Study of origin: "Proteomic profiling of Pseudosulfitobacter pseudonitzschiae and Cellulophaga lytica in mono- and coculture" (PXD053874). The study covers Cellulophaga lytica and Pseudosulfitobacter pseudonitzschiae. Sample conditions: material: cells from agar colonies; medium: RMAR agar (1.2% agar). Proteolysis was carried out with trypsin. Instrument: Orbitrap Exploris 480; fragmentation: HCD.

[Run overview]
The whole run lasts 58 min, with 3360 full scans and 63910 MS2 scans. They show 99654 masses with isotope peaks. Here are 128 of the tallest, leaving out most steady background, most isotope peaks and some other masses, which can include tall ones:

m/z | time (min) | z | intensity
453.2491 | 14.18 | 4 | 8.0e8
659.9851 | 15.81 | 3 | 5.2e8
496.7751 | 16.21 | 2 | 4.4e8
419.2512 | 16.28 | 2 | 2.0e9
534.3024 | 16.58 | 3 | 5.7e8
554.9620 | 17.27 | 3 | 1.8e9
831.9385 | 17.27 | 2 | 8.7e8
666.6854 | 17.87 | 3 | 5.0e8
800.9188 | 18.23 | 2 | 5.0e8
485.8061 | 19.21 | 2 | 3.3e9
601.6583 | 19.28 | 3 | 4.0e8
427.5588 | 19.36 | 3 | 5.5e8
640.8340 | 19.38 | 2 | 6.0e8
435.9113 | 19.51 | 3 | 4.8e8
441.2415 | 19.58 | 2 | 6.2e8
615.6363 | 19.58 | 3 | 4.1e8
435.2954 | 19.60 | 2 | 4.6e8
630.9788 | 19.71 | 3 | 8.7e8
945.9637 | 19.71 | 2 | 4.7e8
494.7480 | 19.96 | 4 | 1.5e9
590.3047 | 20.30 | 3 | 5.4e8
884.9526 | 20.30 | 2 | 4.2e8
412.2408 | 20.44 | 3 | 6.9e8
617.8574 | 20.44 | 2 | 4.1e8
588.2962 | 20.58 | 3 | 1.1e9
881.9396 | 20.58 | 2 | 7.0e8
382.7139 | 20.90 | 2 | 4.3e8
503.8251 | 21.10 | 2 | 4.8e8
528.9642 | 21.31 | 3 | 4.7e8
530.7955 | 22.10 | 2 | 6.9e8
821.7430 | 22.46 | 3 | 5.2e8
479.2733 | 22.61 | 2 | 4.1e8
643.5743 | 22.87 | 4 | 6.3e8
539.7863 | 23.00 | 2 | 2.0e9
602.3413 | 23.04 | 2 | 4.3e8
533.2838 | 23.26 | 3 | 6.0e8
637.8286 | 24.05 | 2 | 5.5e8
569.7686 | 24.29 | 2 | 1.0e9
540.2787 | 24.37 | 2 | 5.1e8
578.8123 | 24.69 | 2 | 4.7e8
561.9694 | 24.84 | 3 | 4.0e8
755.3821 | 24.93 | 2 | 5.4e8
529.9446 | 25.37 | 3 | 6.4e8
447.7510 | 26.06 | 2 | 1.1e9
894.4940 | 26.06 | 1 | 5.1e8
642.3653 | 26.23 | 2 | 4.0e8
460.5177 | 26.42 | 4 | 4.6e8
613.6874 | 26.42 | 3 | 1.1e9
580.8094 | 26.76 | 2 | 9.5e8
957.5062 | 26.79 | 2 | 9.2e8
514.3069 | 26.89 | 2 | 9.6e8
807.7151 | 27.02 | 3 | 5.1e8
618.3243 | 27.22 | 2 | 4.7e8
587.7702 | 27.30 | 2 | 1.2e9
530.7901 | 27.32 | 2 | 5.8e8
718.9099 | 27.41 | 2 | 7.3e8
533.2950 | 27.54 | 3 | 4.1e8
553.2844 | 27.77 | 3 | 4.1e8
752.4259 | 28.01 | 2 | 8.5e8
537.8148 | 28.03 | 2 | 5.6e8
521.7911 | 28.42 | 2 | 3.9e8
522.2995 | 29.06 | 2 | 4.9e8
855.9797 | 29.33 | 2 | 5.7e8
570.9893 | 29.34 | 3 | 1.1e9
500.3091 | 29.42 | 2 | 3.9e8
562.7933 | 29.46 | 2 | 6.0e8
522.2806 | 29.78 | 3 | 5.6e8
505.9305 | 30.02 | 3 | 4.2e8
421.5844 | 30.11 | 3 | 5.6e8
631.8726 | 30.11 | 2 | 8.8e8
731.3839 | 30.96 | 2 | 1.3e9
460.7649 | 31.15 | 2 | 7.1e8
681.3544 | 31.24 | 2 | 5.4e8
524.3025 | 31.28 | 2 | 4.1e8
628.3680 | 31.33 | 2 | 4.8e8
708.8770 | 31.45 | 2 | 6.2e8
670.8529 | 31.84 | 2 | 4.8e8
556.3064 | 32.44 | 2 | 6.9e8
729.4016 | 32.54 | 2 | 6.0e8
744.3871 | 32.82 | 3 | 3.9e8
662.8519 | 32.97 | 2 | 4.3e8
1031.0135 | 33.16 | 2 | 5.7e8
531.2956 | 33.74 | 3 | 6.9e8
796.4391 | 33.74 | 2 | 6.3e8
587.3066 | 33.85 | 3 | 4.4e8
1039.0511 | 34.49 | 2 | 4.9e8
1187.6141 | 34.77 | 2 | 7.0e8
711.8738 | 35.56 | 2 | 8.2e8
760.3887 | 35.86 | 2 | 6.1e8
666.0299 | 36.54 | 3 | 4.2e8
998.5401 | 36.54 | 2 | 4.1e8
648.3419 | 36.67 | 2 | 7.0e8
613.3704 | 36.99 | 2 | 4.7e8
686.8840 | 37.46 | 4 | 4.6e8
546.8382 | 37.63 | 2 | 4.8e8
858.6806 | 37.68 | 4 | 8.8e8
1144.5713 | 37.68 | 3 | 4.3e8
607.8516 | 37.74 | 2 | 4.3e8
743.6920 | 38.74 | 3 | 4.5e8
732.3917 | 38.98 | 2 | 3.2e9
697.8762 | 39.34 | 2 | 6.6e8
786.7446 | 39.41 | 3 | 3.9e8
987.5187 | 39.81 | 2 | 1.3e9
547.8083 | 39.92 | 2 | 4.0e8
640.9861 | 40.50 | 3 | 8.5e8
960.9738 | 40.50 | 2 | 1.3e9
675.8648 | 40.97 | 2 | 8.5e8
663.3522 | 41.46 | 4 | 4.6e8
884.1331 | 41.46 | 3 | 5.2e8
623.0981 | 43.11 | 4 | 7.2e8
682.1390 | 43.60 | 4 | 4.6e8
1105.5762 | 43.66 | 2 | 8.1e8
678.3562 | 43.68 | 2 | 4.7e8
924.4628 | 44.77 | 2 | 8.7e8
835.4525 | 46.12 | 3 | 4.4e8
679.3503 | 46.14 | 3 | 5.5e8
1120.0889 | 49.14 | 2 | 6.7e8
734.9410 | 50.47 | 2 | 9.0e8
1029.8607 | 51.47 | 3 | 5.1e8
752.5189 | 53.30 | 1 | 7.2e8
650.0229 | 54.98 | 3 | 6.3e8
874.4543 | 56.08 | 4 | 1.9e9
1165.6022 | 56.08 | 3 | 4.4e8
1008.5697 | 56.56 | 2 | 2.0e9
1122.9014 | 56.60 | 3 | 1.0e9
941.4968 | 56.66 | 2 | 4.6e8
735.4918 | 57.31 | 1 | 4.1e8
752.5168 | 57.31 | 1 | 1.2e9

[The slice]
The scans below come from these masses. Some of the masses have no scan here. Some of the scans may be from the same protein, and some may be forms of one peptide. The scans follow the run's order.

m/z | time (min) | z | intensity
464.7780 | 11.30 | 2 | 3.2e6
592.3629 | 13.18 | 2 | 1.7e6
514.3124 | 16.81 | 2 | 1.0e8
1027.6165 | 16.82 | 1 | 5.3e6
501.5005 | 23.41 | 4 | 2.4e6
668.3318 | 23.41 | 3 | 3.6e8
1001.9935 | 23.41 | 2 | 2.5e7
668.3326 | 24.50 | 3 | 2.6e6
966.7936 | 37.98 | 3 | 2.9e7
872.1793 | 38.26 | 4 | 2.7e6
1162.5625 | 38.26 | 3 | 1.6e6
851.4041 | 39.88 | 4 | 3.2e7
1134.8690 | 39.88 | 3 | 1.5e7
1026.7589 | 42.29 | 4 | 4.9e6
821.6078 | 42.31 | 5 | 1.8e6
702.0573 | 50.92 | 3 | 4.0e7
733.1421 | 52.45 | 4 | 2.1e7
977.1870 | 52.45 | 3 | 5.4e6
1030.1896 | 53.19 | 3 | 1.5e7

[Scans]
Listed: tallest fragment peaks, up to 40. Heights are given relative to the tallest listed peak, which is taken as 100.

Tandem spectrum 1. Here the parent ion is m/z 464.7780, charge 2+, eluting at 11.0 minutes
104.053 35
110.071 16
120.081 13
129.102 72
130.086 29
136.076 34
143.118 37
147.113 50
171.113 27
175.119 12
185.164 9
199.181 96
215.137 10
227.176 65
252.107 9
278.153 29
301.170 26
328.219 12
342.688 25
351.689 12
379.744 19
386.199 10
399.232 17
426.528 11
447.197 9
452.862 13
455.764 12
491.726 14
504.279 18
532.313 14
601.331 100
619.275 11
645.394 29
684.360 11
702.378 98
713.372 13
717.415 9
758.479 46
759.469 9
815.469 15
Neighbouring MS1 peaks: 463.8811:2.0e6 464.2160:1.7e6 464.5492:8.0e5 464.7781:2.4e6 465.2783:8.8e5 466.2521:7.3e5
Assigned peaks: 129.102 = y1-H2O, 130.086 = y1-NH3, 147.113 = y1, 199.181 = a2, 215.137 = LT internal, 227.176 = b2, 301.170 = y5++, 328.219 = b3, 342.688 = y6-H2O++, 399.232 = y7-H2O++, 504.279 = y4, 601.331 = y5, 702.378 = y6, 815.469 = y7
Ranking: {"LLTPTQQK": 0.99}

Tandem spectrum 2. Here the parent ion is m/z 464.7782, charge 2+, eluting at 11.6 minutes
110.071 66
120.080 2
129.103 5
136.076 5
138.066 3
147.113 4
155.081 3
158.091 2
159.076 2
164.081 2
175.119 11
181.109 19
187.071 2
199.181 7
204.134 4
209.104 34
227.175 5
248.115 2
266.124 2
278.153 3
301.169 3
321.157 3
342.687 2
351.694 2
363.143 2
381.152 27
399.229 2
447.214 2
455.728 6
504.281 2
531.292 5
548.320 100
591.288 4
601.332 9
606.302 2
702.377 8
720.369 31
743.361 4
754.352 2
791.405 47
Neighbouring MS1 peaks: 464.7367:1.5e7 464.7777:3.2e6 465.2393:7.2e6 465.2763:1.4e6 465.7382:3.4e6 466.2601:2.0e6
The same precursor as scan 1. Recurring here: scan 1's b2, y1, y4, y5, y5++ and y6.
Assigned peaks: 129.103 = y1-H2O, 147.113 = y1, 199.181 = a2, 227.175 = b2, 301.169 = y5++, 342.687 = y6-H2O++, 351.694 = y6++, 399.229 = y7-H2O++, 504.281 = y4, 601.332 = y5, 702.377 = y6
Ranking: {"LLTPTQQK": 0.60}

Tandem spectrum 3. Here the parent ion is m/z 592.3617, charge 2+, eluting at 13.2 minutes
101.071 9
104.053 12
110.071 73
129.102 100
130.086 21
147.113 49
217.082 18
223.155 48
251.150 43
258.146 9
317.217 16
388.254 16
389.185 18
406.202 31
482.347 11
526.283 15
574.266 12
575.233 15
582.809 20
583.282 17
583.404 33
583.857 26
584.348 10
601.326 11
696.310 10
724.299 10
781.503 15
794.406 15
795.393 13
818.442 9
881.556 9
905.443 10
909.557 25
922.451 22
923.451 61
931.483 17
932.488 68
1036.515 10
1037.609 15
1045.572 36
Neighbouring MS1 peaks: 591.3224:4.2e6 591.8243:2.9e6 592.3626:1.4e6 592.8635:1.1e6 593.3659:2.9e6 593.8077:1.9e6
Compared with scan 1, the neutral mass is about 255.17 Da heavier. Recurring here: scan 1's y1 and y5. Shifted by that mass: that scan's b2 to 482.347 (b4 here).
Assigned peaks: 101.071 = imm. Q, 129.102 = y1-H2O, 130.086 = y1-NH3, 147.113 = y1, 258.146 = y2-NH3, 482.347 = b4, 583.404 = b5, 583.857 = prec-NH3++, 601.326 = y5, 781.503 = b7, 881.556 = a8, 909.557 = b8, 1037.609 = b9
Ranking: {"RVLLTPTQQK": 0.85}

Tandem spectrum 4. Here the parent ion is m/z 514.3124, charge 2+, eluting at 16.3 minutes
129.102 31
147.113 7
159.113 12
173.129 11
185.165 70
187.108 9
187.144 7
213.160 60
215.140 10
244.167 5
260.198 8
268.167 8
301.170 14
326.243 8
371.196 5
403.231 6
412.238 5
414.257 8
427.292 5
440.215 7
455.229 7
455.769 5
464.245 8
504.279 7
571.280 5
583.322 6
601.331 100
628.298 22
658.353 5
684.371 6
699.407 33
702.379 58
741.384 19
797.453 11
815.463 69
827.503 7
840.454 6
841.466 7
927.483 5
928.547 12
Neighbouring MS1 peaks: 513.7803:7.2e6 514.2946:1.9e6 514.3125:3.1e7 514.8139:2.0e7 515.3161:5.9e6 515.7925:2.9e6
Compared with scan 1, the neutral mass is about 99.07 Da heavier. Recurring here: that scan's y1, y4, y5, y5++, y6 and y7. Shifted by that mass: that scan's b2 to 326.243 (b3 here), b3 to 427.292 (b4 here).
Assigned peaks: 129.102 = y1-H2O, 147.113 = y1, 185.165 = a2, 187.144 = LT-CO internal, 213.160 = b2, 215.140 = LT internal, 301.170 = y5++, 326.243 = b3, 403.231 = y3, 427.292 = b4, 455.229 = PTQQ internal, 455.769 = y8-H2O++, 504.279 = y4, 583.322 = y5-H2O, 601.331 = y5, 684.371 = y6-H2O, 702.379 = y6, 797.453 = y7-H2O, 815.463 = y7, 928.547 = y8
Ranking: {"VLLTPTQQK": 0.99}
Another precursor seems to contribute: VSVLGHMQR (2+), giving 187.108 = b2, 571.280 = y4, 628.298 = y5, 741.384 = y6, 840.454 = y7, 927.483 = y8

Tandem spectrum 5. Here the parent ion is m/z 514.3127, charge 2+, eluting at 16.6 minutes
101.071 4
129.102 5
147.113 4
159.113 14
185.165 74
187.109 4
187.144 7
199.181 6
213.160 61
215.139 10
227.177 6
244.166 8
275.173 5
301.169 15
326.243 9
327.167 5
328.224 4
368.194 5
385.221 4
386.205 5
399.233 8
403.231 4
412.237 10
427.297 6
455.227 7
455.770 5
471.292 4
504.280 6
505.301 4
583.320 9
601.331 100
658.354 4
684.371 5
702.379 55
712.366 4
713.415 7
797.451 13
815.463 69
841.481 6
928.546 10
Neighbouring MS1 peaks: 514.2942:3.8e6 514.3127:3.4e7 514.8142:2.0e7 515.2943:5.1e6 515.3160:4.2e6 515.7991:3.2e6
Same precursor as scan 4 and at about the same time. Shared peaks include scan 4's y1, y3, y4, y5, y5++, y6, y7 and y8.
Assigned peaks: 101.071 = imm. Q, 129.102 = y1-H2O, 147.113 = y1, 185.165 = a2, 187.144 = LT-CO internal, 199.181 = LL-CO internal, 213.160 = b2, 215.139 = LT internal, 227.177 = LL internal, 275.173 = y2, 301.169 = y5++, 326.243 = b3, 327.167 = PTQ internal, 328.224 = LLT internal, 385.221 = y3-H2O, 386.205 = y3-NH3, 399.233 = y7-H2O++, 403.231 = y3, 427.297 = b4, 455.227 = PTQQ internal, 455.770 = y8-H2O++, 504.280 = y4, 505.301 = prec-H2O++, 583.320 = y5-H2O, 601.331 = y5, 684.371 = y6-H2O, 702.379 = y6, 797.451 = y7-H2O, 815.463 = y7, 928.546 = y8
Ranking: {"VLLTPTQQK": 0.99}

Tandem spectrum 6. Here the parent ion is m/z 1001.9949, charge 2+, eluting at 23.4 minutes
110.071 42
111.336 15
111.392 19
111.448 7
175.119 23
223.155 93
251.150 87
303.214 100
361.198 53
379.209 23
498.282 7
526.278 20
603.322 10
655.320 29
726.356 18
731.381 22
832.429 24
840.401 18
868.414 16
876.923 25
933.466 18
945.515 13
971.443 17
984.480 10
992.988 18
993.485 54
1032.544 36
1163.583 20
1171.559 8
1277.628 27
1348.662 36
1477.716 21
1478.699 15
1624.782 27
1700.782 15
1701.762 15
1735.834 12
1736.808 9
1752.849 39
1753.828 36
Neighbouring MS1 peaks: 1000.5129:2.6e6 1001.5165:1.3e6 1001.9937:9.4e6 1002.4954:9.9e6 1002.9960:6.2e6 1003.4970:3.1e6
Assigned peaks: 110.071 = imm. H, 175.119 = y1, 223.155 = a2, 251.150 = b2, 303.214 = y2, 361.198 = b3-H2O, 379.209 = b3, 498.282 = a4, 526.278 = b4, 603.322 = y5, 655.320 = b5, 726.356 = b6, 731.381 = y7, 832.429 = y8, 840.401 = b7, 868.414 = y16-NH3++, 876.923 = y16++, 933.466 = y17++, 945.515 = y9, 971.443 = b8, 992.988 = prec-H2O++, 993.485 = prec-NH3++, 1032.544 = y10, 1163.583 = y11, 1171.559 = b10, 1277.628 = y12, 1348.662 = y13, 1477.716 = y14, 1624.782 = y15, 1700.782 = b16, 1752.849 = y16
Ranking: {"HIQFEANMSLTGANADKR": 0.99}

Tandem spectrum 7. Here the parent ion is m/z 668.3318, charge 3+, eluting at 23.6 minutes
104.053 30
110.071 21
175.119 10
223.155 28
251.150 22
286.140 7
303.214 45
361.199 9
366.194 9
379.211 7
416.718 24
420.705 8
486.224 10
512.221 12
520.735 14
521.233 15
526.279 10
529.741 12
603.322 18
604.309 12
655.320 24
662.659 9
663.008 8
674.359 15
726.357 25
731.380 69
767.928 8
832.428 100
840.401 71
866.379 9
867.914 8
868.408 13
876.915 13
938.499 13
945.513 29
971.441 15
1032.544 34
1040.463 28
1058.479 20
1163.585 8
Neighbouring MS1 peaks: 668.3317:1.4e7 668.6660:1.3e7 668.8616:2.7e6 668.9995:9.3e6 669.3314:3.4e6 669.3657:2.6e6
Same neutral mass as scan 6, at another charge and at about the same time. Recurring here: scan 6's y2, y5, y7, y8, y9, y10, y11 and y16++.
Assigned peaks: 104.053 = imm. M, 110.071 = imm. H, 175.119 = y1, 223.155 = a2, 251.150 = b2, 303.214 = y2, 361.199 = b3-H2O, 366.194 = y7++, 379.211 = b3, 416.718 = y8++, 420.705 = b7++, 486.224 = b8++, 520.735 = b9-H2O++, 521.233 = b9-H2O++ 13C, 526.279 = b4, 529.741 = b9++, 603.322 = y5, 655.320 = b5, 662.659 = prec-NH3+++, 674.359 = y6, 726.357 = b6, 731.380 = y7, 832.428 = y8, 840.401 = b7, 867.914 = y16-H2O++, 868.408 = y16-NH3++, 876.915 = y16++, 945.513 = y9, 971.441 = b8, 1032.544 = y10, 1040.463 = b9-H2O, 1058.479 = b9, 1163.585 = y11
Ranking: {"HIQFEANMSLTGANADKR": 0.99}

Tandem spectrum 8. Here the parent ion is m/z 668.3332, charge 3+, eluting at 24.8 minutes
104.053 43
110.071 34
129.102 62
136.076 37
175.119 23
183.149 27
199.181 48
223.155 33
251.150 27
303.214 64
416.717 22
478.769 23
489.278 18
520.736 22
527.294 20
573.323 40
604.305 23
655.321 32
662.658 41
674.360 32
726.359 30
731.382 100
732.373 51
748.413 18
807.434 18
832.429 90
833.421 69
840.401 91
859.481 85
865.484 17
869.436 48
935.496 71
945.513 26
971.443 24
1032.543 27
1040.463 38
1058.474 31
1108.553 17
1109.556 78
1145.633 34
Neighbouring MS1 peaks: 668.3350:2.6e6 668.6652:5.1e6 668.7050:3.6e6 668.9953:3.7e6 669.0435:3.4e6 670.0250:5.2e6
Same neutral mass as scan 6, in a different charge state. Shared peaks include that scan's b7, b8, y1, y2, y7, y8, y9 and y10.
Assigned peaks: 104.053 = imm. M, 110.071 = imm. H, 175.119 = y1, 223.155 = a2, 251.150 = b2, 303.214 = y2, 416.717 = y8++, 489.278 = y4, 520.736 = b9-H2O++, 655.321 = b5, 662.658 = prec-NH3+++, 674.360 = y6, 726.359 = b6, 731.382 = y7, 832.429 = y8, 840.401 = b7, 945.513 = y9, 971.443 = b8, 1032.543 = y10, 1040.463 = b9-H2O, 1058.474 = b9
Ranking: {"HIQFEANMSLTGANADKR": 0.99}
Another precursor seems to contribute: ERIQFGKPIGAYQLQQK (3+), giving 527.294 = b4, 807.434 = y6, 859.481 = b7, 935.496 = y8, 1145.633 = y10

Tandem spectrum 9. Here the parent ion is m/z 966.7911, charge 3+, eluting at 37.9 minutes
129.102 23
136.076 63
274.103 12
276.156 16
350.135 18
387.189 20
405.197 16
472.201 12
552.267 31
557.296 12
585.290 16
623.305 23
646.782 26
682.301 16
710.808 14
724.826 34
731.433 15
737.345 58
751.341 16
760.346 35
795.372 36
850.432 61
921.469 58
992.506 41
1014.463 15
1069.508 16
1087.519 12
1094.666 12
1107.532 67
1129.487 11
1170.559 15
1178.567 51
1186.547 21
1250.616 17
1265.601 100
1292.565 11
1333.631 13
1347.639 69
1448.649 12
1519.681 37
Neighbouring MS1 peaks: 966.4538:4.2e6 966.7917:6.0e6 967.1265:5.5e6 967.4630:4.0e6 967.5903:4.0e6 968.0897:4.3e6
Assigned peaks: 129.102 = a2, 136.076 = imm. Y, 274.103 = SAD internal, 276.156 = y2, 350.135 = YGE internal, 387.189 = y3-H2O, 405.197 = y3, 552.267 = y4, 623.305 = y5, 724.826 = b13++, 737.345 = y6, 751.341 = b14-H2O++, 760.346 = b14++, 850.432 = y7, 921.469 = y8, 992.506 = y9, 1069.508 = b10, 1107.532 = y10, 1170.559 = b11, 1178.567 = y11, 1265.601 = y12, 1448.649 = b13, 1519.681 = b14
Ranking: {"GVYGENVNHVTYDAISADAALNAFEEK with an M+1 precursor": 0.99}

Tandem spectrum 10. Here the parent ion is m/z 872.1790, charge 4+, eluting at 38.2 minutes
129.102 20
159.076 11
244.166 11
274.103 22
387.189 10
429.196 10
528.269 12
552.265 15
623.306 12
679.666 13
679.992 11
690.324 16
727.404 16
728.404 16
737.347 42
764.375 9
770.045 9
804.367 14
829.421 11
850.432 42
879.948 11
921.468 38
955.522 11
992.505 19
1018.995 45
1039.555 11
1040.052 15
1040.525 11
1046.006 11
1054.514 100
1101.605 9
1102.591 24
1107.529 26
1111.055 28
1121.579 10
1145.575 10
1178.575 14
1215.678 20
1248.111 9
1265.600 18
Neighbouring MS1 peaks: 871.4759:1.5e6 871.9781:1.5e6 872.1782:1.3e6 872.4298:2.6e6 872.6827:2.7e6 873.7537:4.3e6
Assigned peaks: 129.102 = y1-H2O, 159.076 = SA internal, 274.103 = SAD internal, 387.189 = y3-H2O, 552.265 = y4, 623.306 = y5, 679.666 = b18+++, 727.404 = b7-H2O, 728.404 = b7-NH3, 737.347 = y6, 770.045 = b21+++, 829.421 = b15++, 850.432 = y7, 879.948 = b16++, 921.468 = y8, 992.505 = y9, 1018.995 = b18++, 1046.006 = b19-NH3++, 1054.514 = b19++, 1107.529 = y10, 1111.055 = b20++, 1145.575 = b21-H2O++, 1178.575 = y11, 1265.600 = y12
Ranking: {"IAEFKGVYGENVNHVTYDAISADAALNAFEEK": 0.90}

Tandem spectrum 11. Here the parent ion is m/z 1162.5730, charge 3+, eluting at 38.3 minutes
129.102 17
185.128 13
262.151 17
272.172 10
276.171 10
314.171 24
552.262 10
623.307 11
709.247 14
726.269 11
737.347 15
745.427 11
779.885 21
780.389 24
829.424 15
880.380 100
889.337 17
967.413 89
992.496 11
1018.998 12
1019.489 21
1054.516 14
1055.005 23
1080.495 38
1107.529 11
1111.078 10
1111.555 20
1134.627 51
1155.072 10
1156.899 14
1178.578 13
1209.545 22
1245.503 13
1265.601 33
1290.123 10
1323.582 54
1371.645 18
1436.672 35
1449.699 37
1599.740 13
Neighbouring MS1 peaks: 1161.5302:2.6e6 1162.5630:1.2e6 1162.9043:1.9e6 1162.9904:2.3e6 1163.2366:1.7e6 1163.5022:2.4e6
The same neutral mass as scan 10, at another charge and at about the same time. The peaks in common include scan 10's b19++, y4, y5, y6, y9, y10, y11 and y12.
Assigned peaks: 129.102 = y1-H2O, 185.128 = b2, 314.171 = b3, 552.262 = y4, 623.307 = y5, 737.347 = y6, 745.427 = b7, 779.885 = b14++, 780.389 = b14++ 13C, 829.424 = b15++, 992.496 = y9, 1018.998 = b18++, 1054.516 = b19++, 1107.529 = y10, 1156.899 = prec-NH3+++, 1178.578 = y11, 1265.601 = y12, 1449.699 = y14
Ranking: {"IAEFKGVYGENVNHVTYDAISADAALNAFEEK": 0.90}

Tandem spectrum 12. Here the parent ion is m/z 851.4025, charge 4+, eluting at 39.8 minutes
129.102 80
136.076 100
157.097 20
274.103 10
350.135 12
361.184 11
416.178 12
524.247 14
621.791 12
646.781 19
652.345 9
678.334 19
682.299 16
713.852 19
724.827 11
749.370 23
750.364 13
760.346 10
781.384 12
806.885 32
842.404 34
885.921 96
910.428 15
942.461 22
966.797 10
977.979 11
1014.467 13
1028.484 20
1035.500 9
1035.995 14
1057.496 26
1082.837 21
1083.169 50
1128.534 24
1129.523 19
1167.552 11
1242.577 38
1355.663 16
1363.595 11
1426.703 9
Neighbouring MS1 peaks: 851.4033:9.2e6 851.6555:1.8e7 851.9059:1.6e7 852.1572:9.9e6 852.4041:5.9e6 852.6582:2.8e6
Assigned peaks: 129.102 = a2, 136.076 = imm. Y, 157.097 = b2, 274.103 = SAD internal, 350.135 = YGE internal, 361.184 = y3, 524.247 = y4, 621.791 = y10++, 652.345 = y5, 678.334 = y11++, 713.852 = y12++, 724.827 = b13++, 749.370 = y13++, 760.346 = b14++, 781.384 = y6, 806.885 = y14++, 842.404 = y15++, 885.921 = y16++, 910.428 = y7, 942.461 = y17++, 977.979 = y18++, 1028.484 = y28+++, 1035.500 = y19++, 1035.995 = y19++ 13C, 1057.496 = y8, 1082.837 = y29+++, 1083.169 = y29+++ 13C, 1128.534 = y9, 1129.523 = b22-NH3++, 1167.552 = y21++, 1242.577 = y10, 1355.663 = y11, 1426.703 = y12
Ranking: {"GVYGENVNHVTYDAISADAALNAFEEKYGER": 0.99}

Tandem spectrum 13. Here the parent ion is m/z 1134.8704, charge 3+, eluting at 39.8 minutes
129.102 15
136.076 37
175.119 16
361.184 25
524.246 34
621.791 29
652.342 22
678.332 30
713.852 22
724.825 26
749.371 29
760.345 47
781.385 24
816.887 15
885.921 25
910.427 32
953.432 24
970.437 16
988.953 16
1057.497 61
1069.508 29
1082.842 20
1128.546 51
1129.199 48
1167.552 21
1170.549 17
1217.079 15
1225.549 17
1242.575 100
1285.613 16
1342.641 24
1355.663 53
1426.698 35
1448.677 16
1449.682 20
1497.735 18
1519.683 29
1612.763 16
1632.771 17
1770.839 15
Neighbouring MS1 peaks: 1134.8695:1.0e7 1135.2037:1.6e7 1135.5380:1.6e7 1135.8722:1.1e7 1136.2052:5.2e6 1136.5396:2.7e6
Same neutral mass as scan 12, at another charge and at about the same time. Shared peaks include scan 12's y11, y11++, y12, y12++, y13++, y16++, y21++ and y29+++.
Assigned peaks: 129.102 = a2, 136.076 = imm. Y, 175.119 = y1, 361.184 = y3, 524.246 = y4, 621.791 = y10++, 652.342 = y5, 678.332 = y11++, 713.852 = y12++, 724.825 = b13++, 749.371 = y13++, 760.345 = b14++, 781.385 = y6, 816.887 = b15++, 885.921 = y16++, 910.427 = y7, 953.432 = b18++, 970.437 = b9, 988.953 = b19++, 1057.497 = y8, 1069.508 = b10, 1082.842 = y29+++, 1129.199 = prec-NH3+++, 1167.552 = y21++, 1170.549 = b11, 1217.079 = y22++, 1225.549 = y10-NH3, 1242.575 = y10, 1285.613 = y23++, 1342.641 = y24++, 1355.663 = y11, 1426.698 = y12, 1497.735 = y13, 1519.683 = b14, 1612.763 = y14, 1632.771 = b15, 1770.839 = y16
Ranking: {"GVYGENVNHVTYDAISADAALNAFEEKYGER": 0.99}

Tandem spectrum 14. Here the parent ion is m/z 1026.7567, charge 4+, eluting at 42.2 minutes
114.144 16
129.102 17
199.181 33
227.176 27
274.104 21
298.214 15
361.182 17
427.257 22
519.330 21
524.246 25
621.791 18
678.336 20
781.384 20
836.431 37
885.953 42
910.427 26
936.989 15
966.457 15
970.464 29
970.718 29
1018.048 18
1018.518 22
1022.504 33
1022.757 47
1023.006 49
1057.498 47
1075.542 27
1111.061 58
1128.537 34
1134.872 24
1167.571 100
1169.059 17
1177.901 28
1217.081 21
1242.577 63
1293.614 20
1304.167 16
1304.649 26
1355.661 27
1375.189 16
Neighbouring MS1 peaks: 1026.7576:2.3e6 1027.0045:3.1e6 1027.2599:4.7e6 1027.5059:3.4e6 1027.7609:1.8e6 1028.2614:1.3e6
Relative to scan 13, the neutral mass is about 701.41 Da heavier. Shared peaks include that scan's y6, y7, y8, y10, y10++, y11, y11++ and y22++. Shifted by that mass, divided by the ion's charge: scan 13's b13++ to 1075.542 (b19++ here), b14++ to 1111.061 (b20++ here).
Assigned peaks: 199.181 = a2, 227.176 = b2, 274.104 = SAD internal, 298.214 = b3, 361.182 = y3, 427.257 = b4, 524.246 = y4, 621.791 = y10++, 678.336 = y11++, 781.384 = y6, 836.431 = b15++, 885.953 = b16++, 910.427 = y7, 966.457 = y26+++, 1022.504 = prec-NH3++++, 1022.757 = prec-NH3++++ 13C, 1023.006 = prec-NH3++++ 13C2, 1057.498 = y8, 1075.542 = b19++, 1111.061 = b20++, 1128.537 = y9, 1134.872 = y31+++, 1217.081 = y22++, 1242.577 = y10, 1304.649 = b12-NH3, 1355.661 = y11, 1375.189 = b26++
Ranking: {"LIAEFKGVYGENVNHVTYDAISADAALNAFEEKYGER": 0.99}

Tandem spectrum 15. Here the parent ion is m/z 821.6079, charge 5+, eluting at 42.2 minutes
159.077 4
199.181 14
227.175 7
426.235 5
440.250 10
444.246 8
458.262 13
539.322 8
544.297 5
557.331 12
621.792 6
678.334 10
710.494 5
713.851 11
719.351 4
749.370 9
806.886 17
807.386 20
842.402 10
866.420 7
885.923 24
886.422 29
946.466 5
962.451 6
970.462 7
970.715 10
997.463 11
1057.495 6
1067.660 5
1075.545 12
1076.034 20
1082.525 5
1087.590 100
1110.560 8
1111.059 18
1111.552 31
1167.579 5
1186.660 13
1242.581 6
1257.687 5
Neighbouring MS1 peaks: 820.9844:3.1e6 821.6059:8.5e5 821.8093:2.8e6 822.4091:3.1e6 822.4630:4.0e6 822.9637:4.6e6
The same neutral mass as scan 14, at another charge and at about the same time. Recurring here: that scan's b2, b20++, y8, y10, y10++ and y11++.
Assigned peaks: 199.181 = a2, 227.175 = b2, 621.792 = y10++, 678.334 = y11++, 713.851 = y12++, 749.370 = y13++, 806.886 = y14++, 807.386 = y14++ 13C, 842.402 = y15++, 885.923 = y16++, 886.422 = y16++ 13C, 1057.495 = y8, 1111.059 = b20++, 1111.552 = b20++ 13C, 1242.581 = y10
Ranking: {"LIAEFKGVYGENVNHVTYDAISADAALNAFEEKYGER": 0.90}

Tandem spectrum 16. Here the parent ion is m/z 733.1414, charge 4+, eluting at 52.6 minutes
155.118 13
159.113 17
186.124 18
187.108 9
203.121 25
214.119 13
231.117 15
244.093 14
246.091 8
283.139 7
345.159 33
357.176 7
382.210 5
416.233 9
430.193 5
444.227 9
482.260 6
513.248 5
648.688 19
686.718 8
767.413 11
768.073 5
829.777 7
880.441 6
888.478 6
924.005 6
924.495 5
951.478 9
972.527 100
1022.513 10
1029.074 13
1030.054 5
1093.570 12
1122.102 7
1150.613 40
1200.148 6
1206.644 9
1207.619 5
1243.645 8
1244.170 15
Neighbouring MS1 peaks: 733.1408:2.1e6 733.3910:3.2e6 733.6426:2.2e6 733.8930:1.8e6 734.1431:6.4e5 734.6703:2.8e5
Assigned peaks: 159.113 = VS-CO internal, 186.124 = NV-CO internal, 187.108 = VS internal, 203.121 = a2, 214.119 = NV internal, 231.117 = b2, 244.093 = GGE internal, 246.091 = MN internal, 345.159 = b3, 357.176 = GGEL internal, 416.233 = a4, 444.227 = b4, 513.248 = b5-H2O, 648.688 = y19+++, 767.413 = y23+++, 880.441 = y7, 888.478 = y17++, 924.005 = y18++, 951.478 = y8, 972.527 = y19++, 1022.513 = y9, 1029.074 = y20++, 1093.570 = y10, 1122.102 = y22++, 1150.613 = y23++, 1200.148 = y24++, 1206.644 = y11, 1207.619 = b13-H2O, 1243.645 = y25++
Ranking: {"VMNVSVGGELPAAAEKAVLAAAEEFEKAK": 0.99}

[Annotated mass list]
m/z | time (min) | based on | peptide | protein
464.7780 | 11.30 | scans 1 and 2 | LLTPTQQK | 4Fe-4S ferredoxin iron-sulfur binding domain-containing protein (F0RCI3)
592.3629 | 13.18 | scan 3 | RVLLTPTQQK | 4Fe-4S ferredoxin iron-sulfur binding domain-containing protein (F0RCI3)
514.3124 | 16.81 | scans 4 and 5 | VLLTPTQQK | 4Fe-4S ferredoxin iron-sulfur binding domain-containing protein (F0RCI3)
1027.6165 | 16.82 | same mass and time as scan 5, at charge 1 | VLLTPTQQK | 4Fe-4S ferredoxin iron-sulfur binding domain-containing protein (F0RCI3)
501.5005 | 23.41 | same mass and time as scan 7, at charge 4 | HIQFEANMSLTGANADKR | 4Fe-4S ferredoxin iron-sulfur binding domain-containing protein (F0RCI3)
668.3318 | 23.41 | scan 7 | HIQFEANMSLTGANADKR | 4Fe-4S ferredoxin iron-sulfur binding domain-containing protein (F0RCI3)
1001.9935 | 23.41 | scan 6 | HIQFEANMSLTGANADKR | 4Fe-4S ferredoxin iron-sulfur binding domain-containing protein (F0RCI3)
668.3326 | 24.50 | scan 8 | HIQFEANMSLTGANADKR | 4Fe-4S ferredoxin iron-sulfur binding domain-containing protein (F0RCI3)
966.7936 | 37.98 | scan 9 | GVYGENVNHVTYDAISADAALNAFEEK with an M+1 precursor | 4Fe-4S ferredoxin iron-sulfur binding domain-containing protein (F0RCI3)
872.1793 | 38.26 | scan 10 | IAEFKGVYGENVNHVTYDAISADAALNAFEEK | 4Fe-4S ferredoxin iron-sulfur binding domain-containing protein (F0RCI3)
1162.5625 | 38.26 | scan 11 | IAEFKGVYGENVNHVTYDAISADAALNAFEEK | 4Fe-4S ferredoxin iron-sulfur binding domain-containing protein (F0RCI3)
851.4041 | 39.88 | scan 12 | GVYGENVNHVTYDAISADAALNAFEEKYGER | 4Fe-4S ferredoxin iron-sulfur binding domain-containing protein (F0RCI3)
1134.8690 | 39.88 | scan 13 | GVYGENVNHVTYDAISADAALNAFEEKYGER | 4Fe-4S ferredoxin iron-sulfur binding domain-containing protein (F0RCI3)
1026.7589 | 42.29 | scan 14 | LIAEFKGVYGENVNHVTYDAISADAALNAFEEKYGER | 4Fe-4S ferredoxin iron-sulfur binding domain-containing protein (F0RCI3)
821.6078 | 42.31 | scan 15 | LIAEFKGVYGENVNHVTYDAISADAALNAFEEKYGER | 4Fe-4S ferredoxin iron-sulfur binding domain-containing protein (F0RCI3)
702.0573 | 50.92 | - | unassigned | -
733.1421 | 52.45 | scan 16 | VMNVSVGGELPAAAEKAVLAAAEEFEKAK | 4Fe-4S ferredoxin iron-sulfur binding domain-containing protein (F0RCI3)
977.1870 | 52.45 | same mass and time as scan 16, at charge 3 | VMNVSVGGELPAAAEKAVLAAAEEFEKAK | 4Fe-4S ferredoxin iron-sulfur binding domain-containing protein (F0RCI3)
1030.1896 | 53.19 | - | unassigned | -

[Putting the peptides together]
- Scans 1, 3, 4, 5, 6, 7, 8, 9, 10, 11, 12, 13, 14, 15 and 16: 9 peptides of 4Fe-4S ferredoxin iron-sulfur binding domain-containing protein (Celly_1857, F0RCI3). These scans cover residues 198-234, 281-307 and 317-345 of its 1041 residues. Scan 2 may belong here too.